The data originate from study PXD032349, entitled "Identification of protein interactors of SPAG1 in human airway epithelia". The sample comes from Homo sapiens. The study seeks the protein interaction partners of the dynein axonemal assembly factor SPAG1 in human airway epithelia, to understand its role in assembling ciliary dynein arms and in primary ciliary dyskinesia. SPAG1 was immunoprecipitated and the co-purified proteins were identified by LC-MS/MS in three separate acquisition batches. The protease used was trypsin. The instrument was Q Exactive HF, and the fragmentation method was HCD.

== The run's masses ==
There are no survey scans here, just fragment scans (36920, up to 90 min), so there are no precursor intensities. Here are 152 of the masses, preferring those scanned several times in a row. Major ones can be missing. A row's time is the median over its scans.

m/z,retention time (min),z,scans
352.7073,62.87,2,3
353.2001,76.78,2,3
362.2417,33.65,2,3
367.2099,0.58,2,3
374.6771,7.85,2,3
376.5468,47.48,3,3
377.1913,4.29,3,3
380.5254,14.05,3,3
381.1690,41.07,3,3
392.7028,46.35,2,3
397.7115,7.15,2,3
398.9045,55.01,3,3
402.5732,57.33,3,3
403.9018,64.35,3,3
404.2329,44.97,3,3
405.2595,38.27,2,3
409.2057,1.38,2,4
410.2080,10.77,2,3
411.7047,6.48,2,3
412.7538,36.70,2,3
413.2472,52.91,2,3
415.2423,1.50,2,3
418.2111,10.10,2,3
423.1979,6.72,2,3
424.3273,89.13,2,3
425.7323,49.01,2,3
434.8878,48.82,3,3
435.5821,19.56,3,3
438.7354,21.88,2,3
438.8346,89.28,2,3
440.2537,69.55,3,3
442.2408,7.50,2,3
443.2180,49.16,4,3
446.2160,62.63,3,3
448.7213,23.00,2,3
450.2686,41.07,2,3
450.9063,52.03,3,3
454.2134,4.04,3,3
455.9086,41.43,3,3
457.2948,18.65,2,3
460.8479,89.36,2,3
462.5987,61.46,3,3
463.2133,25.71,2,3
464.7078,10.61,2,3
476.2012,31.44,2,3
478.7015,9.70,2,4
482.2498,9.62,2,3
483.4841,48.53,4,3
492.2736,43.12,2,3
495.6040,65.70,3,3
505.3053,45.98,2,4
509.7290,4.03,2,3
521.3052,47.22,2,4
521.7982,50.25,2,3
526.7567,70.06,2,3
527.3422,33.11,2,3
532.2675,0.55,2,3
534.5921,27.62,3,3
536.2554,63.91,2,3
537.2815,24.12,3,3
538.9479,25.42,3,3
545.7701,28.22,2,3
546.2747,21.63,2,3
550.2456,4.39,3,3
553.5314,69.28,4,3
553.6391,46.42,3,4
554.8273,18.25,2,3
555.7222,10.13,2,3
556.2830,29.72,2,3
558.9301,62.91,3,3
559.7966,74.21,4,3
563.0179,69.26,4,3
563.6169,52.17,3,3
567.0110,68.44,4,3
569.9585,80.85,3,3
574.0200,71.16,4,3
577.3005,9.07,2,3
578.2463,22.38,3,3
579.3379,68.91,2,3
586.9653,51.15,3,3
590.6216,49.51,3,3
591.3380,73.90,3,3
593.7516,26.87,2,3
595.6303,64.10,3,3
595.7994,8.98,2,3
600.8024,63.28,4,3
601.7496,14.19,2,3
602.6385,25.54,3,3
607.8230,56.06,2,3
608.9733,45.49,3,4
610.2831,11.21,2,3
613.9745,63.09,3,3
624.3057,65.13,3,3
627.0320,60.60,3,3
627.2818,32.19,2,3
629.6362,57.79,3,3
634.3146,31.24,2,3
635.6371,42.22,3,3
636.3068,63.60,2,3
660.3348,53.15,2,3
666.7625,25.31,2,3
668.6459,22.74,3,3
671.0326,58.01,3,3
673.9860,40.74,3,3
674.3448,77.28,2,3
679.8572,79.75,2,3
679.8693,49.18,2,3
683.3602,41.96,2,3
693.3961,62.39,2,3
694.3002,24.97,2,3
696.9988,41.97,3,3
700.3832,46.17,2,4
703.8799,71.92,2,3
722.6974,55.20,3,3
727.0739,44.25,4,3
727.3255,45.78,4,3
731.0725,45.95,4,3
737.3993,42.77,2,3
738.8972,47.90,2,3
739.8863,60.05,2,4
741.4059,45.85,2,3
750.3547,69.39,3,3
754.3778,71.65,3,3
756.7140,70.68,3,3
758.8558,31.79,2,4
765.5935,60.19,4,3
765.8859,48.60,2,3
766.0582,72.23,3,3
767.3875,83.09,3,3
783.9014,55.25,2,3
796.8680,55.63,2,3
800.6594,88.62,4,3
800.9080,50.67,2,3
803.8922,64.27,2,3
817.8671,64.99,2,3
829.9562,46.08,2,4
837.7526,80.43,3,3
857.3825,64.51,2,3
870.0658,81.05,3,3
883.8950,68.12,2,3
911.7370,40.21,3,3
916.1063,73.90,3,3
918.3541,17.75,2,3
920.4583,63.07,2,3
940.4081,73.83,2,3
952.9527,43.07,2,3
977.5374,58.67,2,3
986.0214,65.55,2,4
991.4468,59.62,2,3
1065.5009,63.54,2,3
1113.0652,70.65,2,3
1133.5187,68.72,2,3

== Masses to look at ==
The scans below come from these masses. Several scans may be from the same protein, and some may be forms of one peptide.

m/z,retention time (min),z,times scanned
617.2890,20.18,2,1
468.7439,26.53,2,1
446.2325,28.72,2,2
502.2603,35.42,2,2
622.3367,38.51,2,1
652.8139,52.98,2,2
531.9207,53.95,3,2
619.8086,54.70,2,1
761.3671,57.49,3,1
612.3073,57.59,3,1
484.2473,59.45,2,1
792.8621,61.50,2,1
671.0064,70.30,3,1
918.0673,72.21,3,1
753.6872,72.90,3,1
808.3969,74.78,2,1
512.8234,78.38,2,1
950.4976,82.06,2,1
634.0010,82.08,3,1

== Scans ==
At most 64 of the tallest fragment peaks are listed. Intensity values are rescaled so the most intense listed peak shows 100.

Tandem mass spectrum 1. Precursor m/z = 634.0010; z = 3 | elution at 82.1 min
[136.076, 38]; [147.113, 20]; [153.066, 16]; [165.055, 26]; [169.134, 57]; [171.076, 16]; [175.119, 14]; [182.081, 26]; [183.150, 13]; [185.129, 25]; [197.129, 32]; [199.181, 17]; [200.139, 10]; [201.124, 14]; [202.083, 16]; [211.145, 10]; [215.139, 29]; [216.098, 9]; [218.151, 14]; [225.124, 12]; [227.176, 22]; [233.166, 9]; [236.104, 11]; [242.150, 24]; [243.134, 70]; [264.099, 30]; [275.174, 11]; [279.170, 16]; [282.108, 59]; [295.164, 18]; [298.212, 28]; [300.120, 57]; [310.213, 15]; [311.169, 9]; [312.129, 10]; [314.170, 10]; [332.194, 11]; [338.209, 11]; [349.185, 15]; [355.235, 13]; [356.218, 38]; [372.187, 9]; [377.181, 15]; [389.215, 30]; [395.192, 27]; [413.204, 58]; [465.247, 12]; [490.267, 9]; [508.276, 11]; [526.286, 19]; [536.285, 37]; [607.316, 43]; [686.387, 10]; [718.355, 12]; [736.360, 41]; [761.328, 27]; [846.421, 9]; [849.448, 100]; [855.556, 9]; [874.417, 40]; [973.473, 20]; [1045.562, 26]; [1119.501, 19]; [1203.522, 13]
Top candidate: (ac)-EQLLQSNPVLEAFGNAK
ID confidence: 0.85
From: Unconventional myosin-Ib (MYO1B, O43795) (or a close relative)
Peaks accounted for: 147.11 is y1; 200.14 is y2-H2O; 201.12 is y2-NH3; 218.15 is y2; 282.11 is b2-H2O; 300.12 is b2; 310.21 is PVL internal; 311.17 is NPV internal; 314.17 is LEA internal; 332.19 is y3; 355.24 is QLL internal; 372.19 is y4-NH3; 389.22 is y4; 395.19 is b3-H2O; 413.20 is b3; 508.28 is b4-H2O; 526.29 is b4; 536.29 is y5; 607.32 is y6; 718.36 is y7-H2O; 736.36 is y7; 849.45 is y8; 1045.56 is y10

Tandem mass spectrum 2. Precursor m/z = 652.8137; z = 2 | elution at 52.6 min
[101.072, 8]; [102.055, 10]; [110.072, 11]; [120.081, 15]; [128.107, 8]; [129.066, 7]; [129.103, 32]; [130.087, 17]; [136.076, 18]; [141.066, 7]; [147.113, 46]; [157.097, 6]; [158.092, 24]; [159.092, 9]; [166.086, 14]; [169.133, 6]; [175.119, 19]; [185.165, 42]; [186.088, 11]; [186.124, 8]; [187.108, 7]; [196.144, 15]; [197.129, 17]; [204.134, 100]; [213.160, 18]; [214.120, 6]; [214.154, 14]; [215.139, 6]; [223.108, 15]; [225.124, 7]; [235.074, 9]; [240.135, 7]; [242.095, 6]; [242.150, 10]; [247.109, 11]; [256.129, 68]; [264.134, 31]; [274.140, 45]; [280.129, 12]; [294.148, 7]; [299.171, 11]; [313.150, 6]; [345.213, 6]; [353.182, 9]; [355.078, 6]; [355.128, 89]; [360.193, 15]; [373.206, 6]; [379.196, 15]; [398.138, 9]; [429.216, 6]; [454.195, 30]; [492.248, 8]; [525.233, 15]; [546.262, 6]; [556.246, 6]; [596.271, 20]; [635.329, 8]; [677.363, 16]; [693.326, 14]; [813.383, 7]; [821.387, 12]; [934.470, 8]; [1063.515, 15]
Top candidate: LVM(ox)SYVAAVC(triox)GK
ID confidence: 0.90
From: Unconventional myosin-Ib (MYO1B, O43795) (or a close relative)
Peaks accounted for: 129.10 is y1-H2O; 130.09 is y1-NH3; 136.08 is imm Y; 147.11 is y1; 185.17 is a2; 186.12 is y2-H2O; 187.11 is y2-NH3; 204.13 is y2; 213.16 is b2; 242.15 is VAA internal; 355.13 is y3; 360.19 is b3; 398.14 is M(ox)SY internal; 429.22 is b4-H2O; 454.20 is y4; 525.23 is y5; 596.27 is y6

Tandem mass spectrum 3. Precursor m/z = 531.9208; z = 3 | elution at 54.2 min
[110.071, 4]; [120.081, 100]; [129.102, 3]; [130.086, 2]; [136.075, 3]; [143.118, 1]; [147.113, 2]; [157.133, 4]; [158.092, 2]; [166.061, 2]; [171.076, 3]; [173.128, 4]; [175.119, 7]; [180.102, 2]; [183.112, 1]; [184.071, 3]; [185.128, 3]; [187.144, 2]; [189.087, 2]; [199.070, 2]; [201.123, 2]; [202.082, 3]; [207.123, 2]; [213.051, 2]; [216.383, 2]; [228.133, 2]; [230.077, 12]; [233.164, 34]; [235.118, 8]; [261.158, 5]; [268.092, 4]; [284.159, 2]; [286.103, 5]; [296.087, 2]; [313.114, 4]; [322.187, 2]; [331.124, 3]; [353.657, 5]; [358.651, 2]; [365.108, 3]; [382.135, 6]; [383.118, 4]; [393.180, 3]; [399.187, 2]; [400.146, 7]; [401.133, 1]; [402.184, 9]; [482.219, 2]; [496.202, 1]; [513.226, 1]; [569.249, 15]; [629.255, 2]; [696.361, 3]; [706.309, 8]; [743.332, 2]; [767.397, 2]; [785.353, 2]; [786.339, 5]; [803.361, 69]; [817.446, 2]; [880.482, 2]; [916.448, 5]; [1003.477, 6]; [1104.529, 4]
Top candidate: FLNDTSLPHSC(cam)FR
ID confidence: 0.99
From: Unconventional myosin-Ib (MYO1B, O43795)
Peaks accounted for: 110.07 is imm H; 120.08 is imm F; 158.09 is y1-NH3; 171.08 is TS-H2O internal; 173.13 is SL-CO internal; 175.12 is y1; 183.11 is SL-H2O internal; 189.09 is TS internal; 201.12 is SL internal; 202.08 is ND-CO internal; 207.12 is PH-CO internal; 228.13 is LN internal; 230.08 is ND internal; 233.16 is a2; 235.12 is PH internal; 261.16 is b2; 313.11 is NDT-H2O internal; 322.19 is y2; 331.12 is NDT internal; 353.66 is y5²⁺; 393.18 is y6-H2O²⁺; 402.18 is y6²⁺; 482.22 is y3; 569.25 is y4; 706.31 is y5; 785.35 is y6-H2O; 786.34 is y6-NH3; 803.36 is y6; 916.45 is y7; 1003.48 is y8; 1104.53 is y9

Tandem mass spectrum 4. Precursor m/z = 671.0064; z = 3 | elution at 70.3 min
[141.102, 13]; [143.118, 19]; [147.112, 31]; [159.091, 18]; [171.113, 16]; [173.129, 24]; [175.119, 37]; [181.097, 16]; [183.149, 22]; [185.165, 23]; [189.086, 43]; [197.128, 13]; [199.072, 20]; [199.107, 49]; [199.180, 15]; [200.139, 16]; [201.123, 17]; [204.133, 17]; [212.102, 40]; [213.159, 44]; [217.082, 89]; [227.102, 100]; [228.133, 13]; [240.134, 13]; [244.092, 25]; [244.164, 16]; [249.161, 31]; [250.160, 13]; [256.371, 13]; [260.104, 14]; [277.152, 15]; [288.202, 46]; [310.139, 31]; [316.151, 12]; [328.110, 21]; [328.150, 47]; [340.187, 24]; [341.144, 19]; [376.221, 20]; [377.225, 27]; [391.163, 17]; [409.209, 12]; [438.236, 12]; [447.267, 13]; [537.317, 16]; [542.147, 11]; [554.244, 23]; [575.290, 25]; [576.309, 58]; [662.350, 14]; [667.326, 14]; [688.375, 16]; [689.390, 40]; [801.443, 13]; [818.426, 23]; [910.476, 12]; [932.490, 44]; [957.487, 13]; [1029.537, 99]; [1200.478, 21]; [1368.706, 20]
Top candidate: SEVPETPEIPNELSSNIR
ID confidence: 0.99
From: TRAF3-interacting protein 1 (TRAF3IP1, Q8TDR0)
Peaks accounted for: 175.12 is y1; 189.09 is a2; 199.07 is b2-H2O; 217.08 is b2; 288.20 is y2; 310.14 is PET-H2O internal; 316.15 is b3; 328.15 is PET internal; 340.19 is PEI internal; 341.14 is PNE internal; 554.24 is PETPE internal; 576.31 is y5; 667.33 is PETPEI internal; 689.39 is y6; 818.43 is y7; 932.49 is y8; 1029.54 is y9; 1368.71 is y12

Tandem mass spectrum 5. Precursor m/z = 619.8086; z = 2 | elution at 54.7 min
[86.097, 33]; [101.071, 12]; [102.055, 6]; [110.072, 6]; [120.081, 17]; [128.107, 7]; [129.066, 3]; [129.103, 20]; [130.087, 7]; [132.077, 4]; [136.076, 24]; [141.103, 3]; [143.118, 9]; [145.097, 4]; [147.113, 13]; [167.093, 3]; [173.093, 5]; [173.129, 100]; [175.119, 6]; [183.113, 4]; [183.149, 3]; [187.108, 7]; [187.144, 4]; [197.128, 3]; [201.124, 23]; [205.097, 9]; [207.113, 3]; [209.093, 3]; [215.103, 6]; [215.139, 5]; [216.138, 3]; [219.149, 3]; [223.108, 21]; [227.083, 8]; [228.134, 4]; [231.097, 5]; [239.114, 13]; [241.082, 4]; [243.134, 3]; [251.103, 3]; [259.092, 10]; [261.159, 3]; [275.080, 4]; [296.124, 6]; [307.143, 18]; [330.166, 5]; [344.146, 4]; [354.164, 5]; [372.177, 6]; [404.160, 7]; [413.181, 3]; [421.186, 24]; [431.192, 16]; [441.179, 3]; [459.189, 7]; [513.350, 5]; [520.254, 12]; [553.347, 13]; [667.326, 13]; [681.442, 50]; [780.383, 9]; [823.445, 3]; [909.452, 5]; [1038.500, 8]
Top candidate: TVEELFVNC(cam)K
ID confidence: 0.99
From: Activating signal cointegrator 1 complex subunit 3 (ASCC3, Q8N3C0)
Peaks accounted for: 86.10 is imm L/I; 102.06 is imm E; 120.08 is imm F; 129.10 is y1-H2O; 130.09 is y1-NH3; 147.11 is y1; 173.13 is a2; 183.11 is b2-H2O; 201.12 is b2; 215.14 is EL-CO internal; 231.10 is EE-CO internal; 241.08 is EE-H2O internal; 243.13 is EL internal; 259.09 is EE internal; 261.16 is LF internal; 275.08 is NC(cam) internal; 307.14 is y2; 330.17 is b3; 354.16 is EEL-H2O internal; 372.18 is EEL internal; 404.16 is y3-NH3; 421.19 is y3; 520.25 is y4; 667.33 is y5; 909.45 is y7; 1038.50 is y8

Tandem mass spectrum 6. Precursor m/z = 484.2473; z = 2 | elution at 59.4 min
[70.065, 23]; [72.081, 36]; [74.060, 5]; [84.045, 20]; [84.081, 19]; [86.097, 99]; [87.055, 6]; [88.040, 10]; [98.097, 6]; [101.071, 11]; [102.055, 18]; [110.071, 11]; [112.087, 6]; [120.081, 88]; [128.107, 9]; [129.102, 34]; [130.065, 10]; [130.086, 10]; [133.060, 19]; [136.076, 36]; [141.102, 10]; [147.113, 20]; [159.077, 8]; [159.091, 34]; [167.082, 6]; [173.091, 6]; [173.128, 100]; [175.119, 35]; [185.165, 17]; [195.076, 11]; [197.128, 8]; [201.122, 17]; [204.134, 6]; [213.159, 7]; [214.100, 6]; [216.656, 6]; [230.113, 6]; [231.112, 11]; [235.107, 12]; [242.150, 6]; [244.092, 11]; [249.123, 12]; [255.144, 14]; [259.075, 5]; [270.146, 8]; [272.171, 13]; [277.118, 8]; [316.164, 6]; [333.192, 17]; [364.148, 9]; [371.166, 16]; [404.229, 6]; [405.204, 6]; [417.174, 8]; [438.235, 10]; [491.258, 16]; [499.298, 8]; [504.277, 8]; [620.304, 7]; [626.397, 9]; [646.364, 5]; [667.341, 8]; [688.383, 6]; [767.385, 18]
Top candidate: SLFESAWK
ID confidence: 0.99
From: TRAF3-interacting protein 1 (TRAF3IP1, Q8TDR0)
Peaks accounted for: 84.05 is imm E-H2O; 84.08 is imm K-NH3; 86.10 is imm L/I; 102.06 is imm E; 120.08 is imm F; 129.10 is y1-H2O; 130.09 is y1-NH3; 147.11 is y1; 159.08 is SA internal; 159.09 is imm W; 173.13 is a2; 201.12 is b2; 249.12 is FE-CO internal; 277.12 is FE internal; 316.16 is y2-NH3; 333.19 is y2; 364.15 is FES internal; 404.23 is y3; 491.26 is y4; 620.30 is y5

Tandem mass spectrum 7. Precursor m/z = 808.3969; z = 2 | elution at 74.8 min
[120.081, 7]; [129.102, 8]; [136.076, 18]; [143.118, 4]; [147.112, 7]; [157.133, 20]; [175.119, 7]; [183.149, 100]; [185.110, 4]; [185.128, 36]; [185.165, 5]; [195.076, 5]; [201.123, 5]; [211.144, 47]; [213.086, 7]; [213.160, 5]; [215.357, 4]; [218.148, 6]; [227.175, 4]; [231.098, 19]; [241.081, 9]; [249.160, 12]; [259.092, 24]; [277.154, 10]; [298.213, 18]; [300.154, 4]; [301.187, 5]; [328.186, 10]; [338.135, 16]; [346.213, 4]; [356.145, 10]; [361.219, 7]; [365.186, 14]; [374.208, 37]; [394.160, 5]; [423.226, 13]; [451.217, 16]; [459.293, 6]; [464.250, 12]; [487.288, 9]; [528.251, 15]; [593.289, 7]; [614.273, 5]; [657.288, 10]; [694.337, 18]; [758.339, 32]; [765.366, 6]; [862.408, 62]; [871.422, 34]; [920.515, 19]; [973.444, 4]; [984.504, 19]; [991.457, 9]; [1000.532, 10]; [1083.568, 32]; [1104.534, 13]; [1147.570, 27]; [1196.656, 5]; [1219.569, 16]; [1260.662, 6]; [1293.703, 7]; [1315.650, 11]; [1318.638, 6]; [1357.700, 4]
Top candidate: EEPIYIITEYM(ox)AK
ID confidence: 0.99
From: Tyrosine-protein kinase Lyn (LYN, P07948)
Peaks accounted for: 129.10 is y1-H2O; 136.08 is imm Y; 147.11 is y1; 201.12 is y2-NH3; 218.15 is y2; 231.10 is a2; 241.08 is b2-H2O; 259.09 is b2; 301.19 is y3-CH4SO; 338.14 is b3-H2O; 356.15 is b3; 365.19 is y3; 374.21 is PIY internal; 394.16 is TEY internal; 451.22 is b4-H2O; 464.25 is y4-CH4SO; 487.29 is PIYI internal; 528.25 is y4; 593.29 is y5-CH4SO; 614.27 is b5-H2O; 657.29 is y5; 694.34 is y6-CH4SO; 758.34 is y6; 871.42 is y7; 984.50 is y8; 1083.57 is y9-CH4SO; 1147.57 is y9; 1196.66 is y10-CH4SO; 1260.66 is y10; 1293.70 is y11-CH4SO; 1357.70 is y11

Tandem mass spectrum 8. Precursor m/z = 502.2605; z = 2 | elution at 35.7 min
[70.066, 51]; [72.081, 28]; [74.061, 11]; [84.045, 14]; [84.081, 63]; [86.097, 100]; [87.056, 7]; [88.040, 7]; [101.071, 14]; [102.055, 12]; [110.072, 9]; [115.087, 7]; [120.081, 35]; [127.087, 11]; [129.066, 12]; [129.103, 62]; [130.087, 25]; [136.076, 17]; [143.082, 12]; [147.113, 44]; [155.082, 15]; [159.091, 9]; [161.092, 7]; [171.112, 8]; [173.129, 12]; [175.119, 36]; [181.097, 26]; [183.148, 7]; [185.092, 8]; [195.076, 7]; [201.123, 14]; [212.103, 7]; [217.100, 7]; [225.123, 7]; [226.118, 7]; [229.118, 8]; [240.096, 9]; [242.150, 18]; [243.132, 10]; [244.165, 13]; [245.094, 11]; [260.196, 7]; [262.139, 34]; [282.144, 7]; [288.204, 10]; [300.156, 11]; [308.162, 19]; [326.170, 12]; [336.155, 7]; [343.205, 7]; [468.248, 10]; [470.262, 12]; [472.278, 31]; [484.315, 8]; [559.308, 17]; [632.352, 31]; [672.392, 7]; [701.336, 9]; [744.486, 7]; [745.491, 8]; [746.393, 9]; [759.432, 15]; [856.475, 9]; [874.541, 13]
Top candidate: M(ox)PSLSPIDK
ID confidence: 0.99
From: Unconventional myosin-Ib (MYO1B, O43795)
Peaks accounted for: 70.07 is imm P; 84.08 is imm K-NH3; 86.10 is imm L/I; 88.04 is imm D; 129.10 is y1-H2O; 130.09 is y1-NH3; 147.11 is y1; 181.10 is b2-CH4SO; 217.10 is a2; 245.09 is b2; 262.14 is y2; 326.17 is PID internal; 468.25 is b5-CH4SO; 470.26 is parent-CH4SO²⁺; 472.28 is y4; 559.31 is y5; 672.39 is y6; 759.43 is y7; 856.48 is y8

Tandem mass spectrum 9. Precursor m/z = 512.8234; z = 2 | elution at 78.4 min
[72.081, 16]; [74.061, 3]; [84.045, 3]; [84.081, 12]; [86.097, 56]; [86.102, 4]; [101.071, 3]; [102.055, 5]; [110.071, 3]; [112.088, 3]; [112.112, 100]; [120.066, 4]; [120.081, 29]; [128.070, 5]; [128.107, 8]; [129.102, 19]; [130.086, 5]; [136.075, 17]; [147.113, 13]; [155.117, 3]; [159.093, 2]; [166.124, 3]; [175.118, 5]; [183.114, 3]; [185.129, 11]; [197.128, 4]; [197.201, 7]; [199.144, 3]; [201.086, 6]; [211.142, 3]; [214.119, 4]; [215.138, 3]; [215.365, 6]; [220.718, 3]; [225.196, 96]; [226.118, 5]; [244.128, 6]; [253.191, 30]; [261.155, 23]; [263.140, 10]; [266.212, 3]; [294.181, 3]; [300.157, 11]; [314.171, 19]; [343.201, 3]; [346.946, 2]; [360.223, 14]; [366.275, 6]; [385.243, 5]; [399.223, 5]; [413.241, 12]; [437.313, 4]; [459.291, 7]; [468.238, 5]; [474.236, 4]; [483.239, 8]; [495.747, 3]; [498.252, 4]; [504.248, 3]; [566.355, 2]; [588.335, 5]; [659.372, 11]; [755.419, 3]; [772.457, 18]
Top candidate: (+26)-IIIAEVVNK
ID confidence: 0.85
From: Unconventional myosin-Ib (MYO1B, O43795)
Peaks accounted for: 72.08 is imm V; 84.05 is imm E-H2O; 84.08 is imm K-NH3; 86.10 is imm L/I; 102.06 is imm E; 112.11 is a1; 129.10 is y1-H2O; 130.09 is y1-NH3; 147.11 is y1; 185.13 is IA internal; 199.14 is VV internal; 201.09 is AE internal; 214.12 is VN internal; 225.20 is a2; 244.13 is y2-NH3; 253.19 is b2; 261.16 is y2; 300.16 is AEV internal; 314.17 is IAE internal; 343.20 is y3-NH3; 360.22 is y3; 366.28 is b3; 399.22 is AEVV internal; 413.24 is IAEV internal; 437.31 is b4; 459.29 is y4; 566.36 is b5; 588.34 is y5; 659.37 is y6; 772.46 is y7

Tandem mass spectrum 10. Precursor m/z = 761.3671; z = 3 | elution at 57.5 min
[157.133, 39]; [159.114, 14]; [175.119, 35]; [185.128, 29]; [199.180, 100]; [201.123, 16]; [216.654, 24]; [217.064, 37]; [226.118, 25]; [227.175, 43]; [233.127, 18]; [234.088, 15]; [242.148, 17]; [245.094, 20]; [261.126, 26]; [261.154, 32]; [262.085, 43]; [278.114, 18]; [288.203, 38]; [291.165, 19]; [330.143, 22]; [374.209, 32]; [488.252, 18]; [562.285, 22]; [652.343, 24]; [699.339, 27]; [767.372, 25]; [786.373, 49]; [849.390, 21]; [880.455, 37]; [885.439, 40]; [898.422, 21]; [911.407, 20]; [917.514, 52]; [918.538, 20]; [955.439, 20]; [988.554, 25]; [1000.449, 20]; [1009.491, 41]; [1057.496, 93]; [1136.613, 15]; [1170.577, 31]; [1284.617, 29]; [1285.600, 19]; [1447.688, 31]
Top candidate: LIM(ox)NPSYYNLGDVSHDSVNK
ID confidence: 0.99
From: Activating signal cointegrator 1 complex subunit 3 (ASCC3, Q8N3C0)
Peaks accounted for: 199.18 is a2; 227.18 is b2; 234.09 is M(ox)N-CO internal; 261.13 is IM(ox) internal; 261.15 is y2; 262.09 is M(ox)N internal; 278.11 is YN internal; 374.21 is b3; 488.25 is b4; 562.29 is y5; 699.34 is y6; 786.37 is y7; 849.39 is y15²⁺; 885.44 is y8; 1057.50 is y10; 1170.58 is y11; 1284.62 is y12; 1447.69 is y13

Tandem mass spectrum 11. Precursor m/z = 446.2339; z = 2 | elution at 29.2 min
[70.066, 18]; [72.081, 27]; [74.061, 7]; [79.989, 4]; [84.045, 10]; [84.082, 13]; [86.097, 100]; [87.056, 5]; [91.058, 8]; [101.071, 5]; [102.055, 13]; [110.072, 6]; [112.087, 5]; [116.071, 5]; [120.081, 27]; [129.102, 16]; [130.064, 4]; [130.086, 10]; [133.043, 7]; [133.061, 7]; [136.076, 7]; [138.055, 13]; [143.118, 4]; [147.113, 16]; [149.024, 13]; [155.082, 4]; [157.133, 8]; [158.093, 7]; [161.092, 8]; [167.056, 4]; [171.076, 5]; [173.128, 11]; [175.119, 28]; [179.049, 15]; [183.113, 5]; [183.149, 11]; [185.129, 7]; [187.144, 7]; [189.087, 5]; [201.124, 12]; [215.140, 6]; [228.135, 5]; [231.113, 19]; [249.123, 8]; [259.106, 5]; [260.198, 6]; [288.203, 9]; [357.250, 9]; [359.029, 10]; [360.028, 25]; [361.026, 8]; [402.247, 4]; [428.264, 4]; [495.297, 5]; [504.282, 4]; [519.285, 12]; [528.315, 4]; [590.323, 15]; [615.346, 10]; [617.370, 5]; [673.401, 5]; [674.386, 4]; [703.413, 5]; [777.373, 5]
Top candidate: not identified

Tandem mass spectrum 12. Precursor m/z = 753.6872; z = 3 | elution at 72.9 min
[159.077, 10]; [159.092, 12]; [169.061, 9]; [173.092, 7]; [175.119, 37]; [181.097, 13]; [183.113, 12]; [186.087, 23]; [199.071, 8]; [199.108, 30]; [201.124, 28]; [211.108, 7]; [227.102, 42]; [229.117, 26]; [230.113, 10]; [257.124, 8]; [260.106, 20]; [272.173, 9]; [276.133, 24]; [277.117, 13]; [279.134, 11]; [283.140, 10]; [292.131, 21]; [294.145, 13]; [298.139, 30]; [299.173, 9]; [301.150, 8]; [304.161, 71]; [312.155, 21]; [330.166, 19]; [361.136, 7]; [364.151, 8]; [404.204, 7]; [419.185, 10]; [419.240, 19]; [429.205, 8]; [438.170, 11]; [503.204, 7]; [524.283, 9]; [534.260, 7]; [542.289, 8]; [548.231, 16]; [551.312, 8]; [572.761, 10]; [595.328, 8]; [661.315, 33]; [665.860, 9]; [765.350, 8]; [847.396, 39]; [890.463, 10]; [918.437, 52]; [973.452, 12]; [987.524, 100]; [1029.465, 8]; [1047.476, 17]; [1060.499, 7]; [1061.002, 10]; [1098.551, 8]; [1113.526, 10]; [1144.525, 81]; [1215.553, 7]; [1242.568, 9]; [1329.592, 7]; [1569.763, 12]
Top candidate: TAGAQLASGTDAAPEAWLEDER
ID confidence: 0.99
From: Uncharacterized protein C1orf226 (C1orf226, A1L170)
Peaks accounted for: 159.08 is AS internal; 159.09 is imm W; 173.09 is b2; 175.12 is y1; 199.11 is PE-CO internal; 227.10 is PE internal; 230.11 is b3; 257.12 is GAQ internal; 283.14 is b4-H2O; 298.14 is APE internal; 301.15 is b4; 304.16 is y2; 361.14 is SGTD internal; 419.19 is y3; 429.21 is b5; 524.28 is b6-H2O; 542.29 is b6; 548.23 is y4; 572.76 is y9²⁺; 595.33 is b7-H2O; 661.32 is y5; 847.40 is y6; 918.44 is y7; 973.45 is b11; 1029.47 is y8-H2O; 1047.48 is y8; 1144.53 is y9; 1215.55 is y10

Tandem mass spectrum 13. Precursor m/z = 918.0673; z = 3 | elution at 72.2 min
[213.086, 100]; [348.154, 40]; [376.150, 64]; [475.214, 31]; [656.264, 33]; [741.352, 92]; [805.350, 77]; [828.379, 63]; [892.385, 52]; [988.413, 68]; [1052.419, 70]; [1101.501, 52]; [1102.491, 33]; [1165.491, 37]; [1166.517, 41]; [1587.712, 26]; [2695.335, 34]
Top candidate: YFNAGQTC(cam)VAPDYVLC(cam)SPEM(ox)QER isolated at M+1
ID confidence: 0.60
From: Aldehyde dehydrogenase family 3 member B1 (ALDH3B1, P43353) (or a close relative), if the peptide is right
Peaks accounted for: 376.15 is PDY internal; 741.35 is y6-CH4SO; 805.35 is y6; 892.39 is y7; 988.41 is y8-CH4SO; 1052.42 is y8; 1101.50 is y9-CH4SO; 1165.49 is y9

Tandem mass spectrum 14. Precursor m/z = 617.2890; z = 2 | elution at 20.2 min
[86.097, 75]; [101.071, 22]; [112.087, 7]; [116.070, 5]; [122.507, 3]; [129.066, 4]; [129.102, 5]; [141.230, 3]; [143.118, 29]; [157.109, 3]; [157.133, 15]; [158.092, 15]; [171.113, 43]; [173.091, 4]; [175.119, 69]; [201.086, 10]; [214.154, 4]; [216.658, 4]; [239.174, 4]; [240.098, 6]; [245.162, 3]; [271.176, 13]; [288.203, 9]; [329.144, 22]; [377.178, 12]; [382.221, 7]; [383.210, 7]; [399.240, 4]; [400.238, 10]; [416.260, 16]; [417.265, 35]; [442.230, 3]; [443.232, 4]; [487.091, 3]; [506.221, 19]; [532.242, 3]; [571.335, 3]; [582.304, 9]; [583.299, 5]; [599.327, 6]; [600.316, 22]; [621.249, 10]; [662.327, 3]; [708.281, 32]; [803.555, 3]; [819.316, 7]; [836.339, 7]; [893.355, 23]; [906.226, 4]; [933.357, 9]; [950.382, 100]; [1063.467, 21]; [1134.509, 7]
Top candidate: VAIGGQSDESDR
ID confidence: 0.99
From: Aldehyde dehydrogenase family 3 member B1 (ALDH3B1, P43353)
Peaks accounted for: 86.10 is imm L/I; 101.07 is imm Q; 112.09 is imm R-NH3; 143.12 is a2; 157.11 is y1-H2O; 158.09 is y1-NH3; 171.11 is b2; 175.12 is y1; 377.18 is y3; 506.22 is y4; 532.24 is y10²⁺; 621.25 is y5; 708.28 is y6; 819.32 is y7-NH3; 836.34 is y7; 893.36 is y8; 933.36 is y9-NH3; 950.38 is y9; 1063.47 is y10; 1134.51 is y11

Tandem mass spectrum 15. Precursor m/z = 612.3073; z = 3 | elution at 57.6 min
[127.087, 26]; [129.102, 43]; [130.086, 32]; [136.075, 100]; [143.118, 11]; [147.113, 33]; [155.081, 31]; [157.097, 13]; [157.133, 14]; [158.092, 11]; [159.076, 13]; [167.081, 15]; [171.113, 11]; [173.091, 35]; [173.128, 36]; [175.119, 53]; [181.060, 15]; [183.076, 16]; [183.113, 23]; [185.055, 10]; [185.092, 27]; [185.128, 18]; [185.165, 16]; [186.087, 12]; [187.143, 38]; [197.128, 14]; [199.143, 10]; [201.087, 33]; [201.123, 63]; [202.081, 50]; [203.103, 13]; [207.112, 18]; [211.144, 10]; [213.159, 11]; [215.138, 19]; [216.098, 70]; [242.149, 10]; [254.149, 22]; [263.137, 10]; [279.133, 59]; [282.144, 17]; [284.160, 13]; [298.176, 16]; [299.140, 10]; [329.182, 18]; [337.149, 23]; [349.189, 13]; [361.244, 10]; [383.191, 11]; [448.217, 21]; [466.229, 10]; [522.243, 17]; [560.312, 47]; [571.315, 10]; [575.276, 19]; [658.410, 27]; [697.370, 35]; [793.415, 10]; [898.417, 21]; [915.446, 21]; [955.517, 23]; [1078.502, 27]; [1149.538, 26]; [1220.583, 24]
Top candidate: EAVTTIAAYW(diox)HGTQVR
ID confidence: 0.90
From: a variant or close relative of Unconventional myosin-Ib (MYO1B, O43795)
Peaks accounted for: 136.08 is imm Y; 158.09 is y1-NH3; 173.09 is a2; 175.12 is y1; 183.08 is b2-H2O; 201.09 is b2; 282.14 is b3-H2O; 329.18 is TQV internal; 349.19 is y6²⁺; 383.19 is b4-H2O; 560.31 is y5; 575.28 is y9²⁺; 697.37 is y6; 898.42 is y7-NH3; 915.45 is y7; 1078.50 is y8; 1149.54 is y9; 1220.58 is y10

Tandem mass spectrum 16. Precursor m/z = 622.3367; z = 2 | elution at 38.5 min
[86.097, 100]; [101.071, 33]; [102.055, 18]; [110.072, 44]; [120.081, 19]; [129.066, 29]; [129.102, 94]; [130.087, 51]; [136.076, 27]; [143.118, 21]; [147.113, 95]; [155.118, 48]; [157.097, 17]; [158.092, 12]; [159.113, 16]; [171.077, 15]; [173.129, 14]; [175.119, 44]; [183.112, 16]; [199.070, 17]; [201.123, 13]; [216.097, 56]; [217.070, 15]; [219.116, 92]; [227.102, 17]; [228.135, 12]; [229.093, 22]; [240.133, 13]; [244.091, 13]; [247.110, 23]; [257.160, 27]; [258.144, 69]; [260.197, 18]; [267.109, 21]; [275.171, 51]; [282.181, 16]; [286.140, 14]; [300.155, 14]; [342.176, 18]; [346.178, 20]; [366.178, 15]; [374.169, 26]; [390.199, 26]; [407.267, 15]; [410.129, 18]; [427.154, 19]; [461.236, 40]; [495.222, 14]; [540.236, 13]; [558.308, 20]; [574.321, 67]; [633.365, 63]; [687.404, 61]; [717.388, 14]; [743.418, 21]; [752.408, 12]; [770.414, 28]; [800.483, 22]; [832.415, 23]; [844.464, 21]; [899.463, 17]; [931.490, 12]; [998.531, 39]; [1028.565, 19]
Top candidate: TNNNLLLADQK
ID confidence: 0.99
From: Unconventional myosin-Ib (MYO1B, O43795)
Peaks accounted for: 86.10 is imm L/I; 101.07 is imm Q; 129.10 is y1-H2O; 130.09 is y1-NH3; 147.11 is y1; 199.07 is b2-NH3; 216.10 is b2; 257.16 is y2-H2O; 258.14 is y2-NH3; 275.17 is y2; 300.16 is LAD internal; 342.18 is NNL internal; 390.20 is y3; 427.15 is b4-NH3; 461.24 is y4; 540.24 is b5-NH3; 574.32 is y5; 687.40 is y6; 800.48 is y7; 1028.57 is y9

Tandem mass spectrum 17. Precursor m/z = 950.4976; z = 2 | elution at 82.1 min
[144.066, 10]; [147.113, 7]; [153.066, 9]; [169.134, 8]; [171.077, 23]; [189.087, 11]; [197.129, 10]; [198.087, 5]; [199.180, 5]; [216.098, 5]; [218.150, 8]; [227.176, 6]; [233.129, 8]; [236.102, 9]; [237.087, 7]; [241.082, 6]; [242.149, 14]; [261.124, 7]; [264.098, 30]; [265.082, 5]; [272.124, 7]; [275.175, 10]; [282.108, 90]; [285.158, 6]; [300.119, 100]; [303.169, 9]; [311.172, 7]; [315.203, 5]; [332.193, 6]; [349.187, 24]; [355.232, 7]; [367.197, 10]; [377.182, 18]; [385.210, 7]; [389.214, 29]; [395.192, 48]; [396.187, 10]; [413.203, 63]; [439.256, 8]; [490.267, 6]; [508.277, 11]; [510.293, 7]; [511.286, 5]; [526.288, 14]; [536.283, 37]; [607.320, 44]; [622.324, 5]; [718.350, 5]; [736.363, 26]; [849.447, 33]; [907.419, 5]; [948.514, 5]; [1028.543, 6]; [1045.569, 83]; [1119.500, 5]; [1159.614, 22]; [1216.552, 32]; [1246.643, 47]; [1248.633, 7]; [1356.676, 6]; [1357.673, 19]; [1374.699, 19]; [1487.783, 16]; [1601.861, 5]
The same neutral mass as scan 1, in a different charge state and at about the same time. Shared peaks include that scan's y2, y3, y4, y5, y6, y7, y8 and y10.
Top candidate: (ac)-EQLLQSNPVLEAFGNAK
ID confidence: 0.85
From: Unconventional myosin-Ib (MYO1B, O43795) (or a close relative)
Peaks accounted for: 144.07 is a1; 147.11 is y1; 169.13 is PV-CO internal; 197.13 is PV internal; 198.09 is QS-H2O internal; 199.18 is LL-CO internal; 216.10 is QS internal; 218.15 is y2; 227.18 is LL internal; 242.15 is QL internal; 272.12 is a2; 282.11 is b2-H2O; 300.12 is b2; 311.17 is NPV internal; 332.19 is y3; 355.23 is QLL internal; 385.21 is a3; 389.21 is y4; 395.19 is b3-H2O; 413.20 is b3; 439.26 is PVLE internal; 508.28 is b4-H2O; 510.29 is PVLEA internal; 526.29 is b4; 536.28 is y5; 607.32 is y6; 718.35 is y7-H2O; 736.36 is y7; 849.45 is y8; 948.51 is y9; 1028.54 is y10-NH3; 1045.57 is y10; 1159.61 is y11; 1246.64 is y12; 1357.67 is y13-NH3; 1374.70 is y13; 1487.78 is y14

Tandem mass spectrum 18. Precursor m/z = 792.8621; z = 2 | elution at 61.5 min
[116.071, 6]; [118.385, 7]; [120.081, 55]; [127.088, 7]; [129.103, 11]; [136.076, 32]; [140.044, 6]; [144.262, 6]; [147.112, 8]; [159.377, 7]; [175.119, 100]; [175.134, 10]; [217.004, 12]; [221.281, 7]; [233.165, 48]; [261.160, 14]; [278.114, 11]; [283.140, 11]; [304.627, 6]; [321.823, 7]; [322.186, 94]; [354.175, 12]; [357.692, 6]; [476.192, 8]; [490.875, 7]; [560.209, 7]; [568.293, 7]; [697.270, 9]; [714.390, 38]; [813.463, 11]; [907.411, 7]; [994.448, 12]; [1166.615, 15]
Compared with scan 3, this peptide measures about 9.03 Da lighter. The peaks in common include scan 3's b2, y1 and y2. Shifted by that mass: that scan's y4 to 560.21, y5 to 697.27, y7 to 907.41, y8 to 994.45.
Top candidate: FLNDTSLPHSC(triox)FR
ID confidence: 0.85
From: Unconventional myosin-Ib (MYO1B, O43795)
Peaks accounted for: 120.08 is imm F; 175.12 is y1; 233.17 is a2; 261.16 is b2; 322.19 is y2; 560.21 is y4; 697.27 is y5; 907.41 is y7; 994.45 is y8

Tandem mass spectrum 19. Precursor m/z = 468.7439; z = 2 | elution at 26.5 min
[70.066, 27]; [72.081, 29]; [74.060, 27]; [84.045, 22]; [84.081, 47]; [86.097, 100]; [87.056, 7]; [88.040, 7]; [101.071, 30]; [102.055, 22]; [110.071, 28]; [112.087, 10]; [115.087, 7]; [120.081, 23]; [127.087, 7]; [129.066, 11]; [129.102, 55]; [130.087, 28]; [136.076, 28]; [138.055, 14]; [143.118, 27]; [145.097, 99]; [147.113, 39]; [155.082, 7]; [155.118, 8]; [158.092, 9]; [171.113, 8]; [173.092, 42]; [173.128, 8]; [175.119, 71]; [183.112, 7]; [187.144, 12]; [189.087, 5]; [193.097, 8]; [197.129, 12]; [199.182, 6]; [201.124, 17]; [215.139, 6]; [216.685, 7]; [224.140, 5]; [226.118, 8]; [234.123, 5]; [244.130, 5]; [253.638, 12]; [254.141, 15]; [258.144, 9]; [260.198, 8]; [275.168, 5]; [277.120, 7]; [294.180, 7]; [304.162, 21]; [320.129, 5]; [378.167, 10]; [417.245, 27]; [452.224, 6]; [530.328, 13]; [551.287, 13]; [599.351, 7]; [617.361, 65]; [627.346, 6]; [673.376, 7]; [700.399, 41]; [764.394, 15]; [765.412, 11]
Top candidate: TAM(ox)SLIER
ID confidence: 0.99
From: Activating signal cointegrator 1 complex subunit 3 (ASCC3, Q8N3C0)
Peaks accounted for: 74.06 is a1; 84.05 is imm E-H2O; 86.10 is imm L/I; 102.06 is imm E; 112.09 is imm R-NH3; 145.10 is a2; 155.08 is b2-H2O; 158.09 is y1-NH3; 173.09 is b2; 173.13 is SL-CO internal; 175.12 is y1; 183.11 is SL-H2O internal; 201.12 is SL internal; 304.16 is y2; 320.13 is b3; 417.25 is y3; 530.33 is y4; 599.35 is y5-H2O; 617.36 is y5; 700.40 is y6-CH4SO; 764.39 is y6

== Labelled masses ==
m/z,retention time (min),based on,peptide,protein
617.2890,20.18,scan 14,VAIGGQSDESDR,ALDH3B1
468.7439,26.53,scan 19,TAM(ox)SLIER,ASCC3
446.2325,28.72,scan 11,no label,-
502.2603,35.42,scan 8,M(ox)PSLSPIDK,MYO1B
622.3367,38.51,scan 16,TNNNLLLADQK,MYO1B
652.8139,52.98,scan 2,LVM(ox)SYVAAVC(triox)GK,MYO1B (or a close relative)
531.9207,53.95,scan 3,FLNDTSLPHSC(cam)FR,MYO1B
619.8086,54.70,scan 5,TVEELFVNC(cam)K,ASCC3
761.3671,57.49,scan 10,LIM(ox)NPSYYNLGDVSHDSVNK,ASCC3
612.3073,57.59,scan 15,EAVTTIAAYW(diox)HGTQVR,a variant or close relative of MYO1B
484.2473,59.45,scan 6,SLFESAWK,TRAF3IP1
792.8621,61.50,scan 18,FLNDTSLPHSC(triox)FR,MYO1B
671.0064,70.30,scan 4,SEVPETPEIPNELSSNIR,TRAF3IP1
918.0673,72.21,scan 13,YFNAGQTC(cam)VAPDYVLC(cam)SPEM(ox)QER isolated at M+1 (uncertain),"ALDH3B1 (or a close relative), if the peptide is right"
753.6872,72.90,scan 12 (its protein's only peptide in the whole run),TAGAQLASGTDAAPEAWLEDER,C1orf226 (rests on one peptide)
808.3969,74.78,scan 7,EEPIYIITEYM(ox)AK,LYN
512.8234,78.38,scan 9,(+26)-IIIAEVVNK,MYO1B
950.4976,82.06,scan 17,(ac)-EQLLQSNPVLEAFGNAK,MYO1B (or a close relative)
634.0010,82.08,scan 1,(ac)-EQLLQSNPVLEAFGNAK,MYO1B (or a close relative)

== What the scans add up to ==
- Scans 1, 2, 3, 8, 9, 15, 16, 17 and 18: 7 peptides of Unconventional myosin-Ib (MYO1B, O43795) or of its close relatives.
- Scans 4 and 6: 2 peptides of TRAF3-interacting protein 1 (TRAF3IP1, Q8TDR0). These scans cover residues 439-456 and 566-573 of its 691 residues.
- Scans 5, 10 and 19: 3 peptides of Activating signal cointegrator 1 complex subunit 3 (ASCC3, Q8N3C0). These scans cover residues 731-738, 1630-1639 and 1763-1782 of its 2202 residues.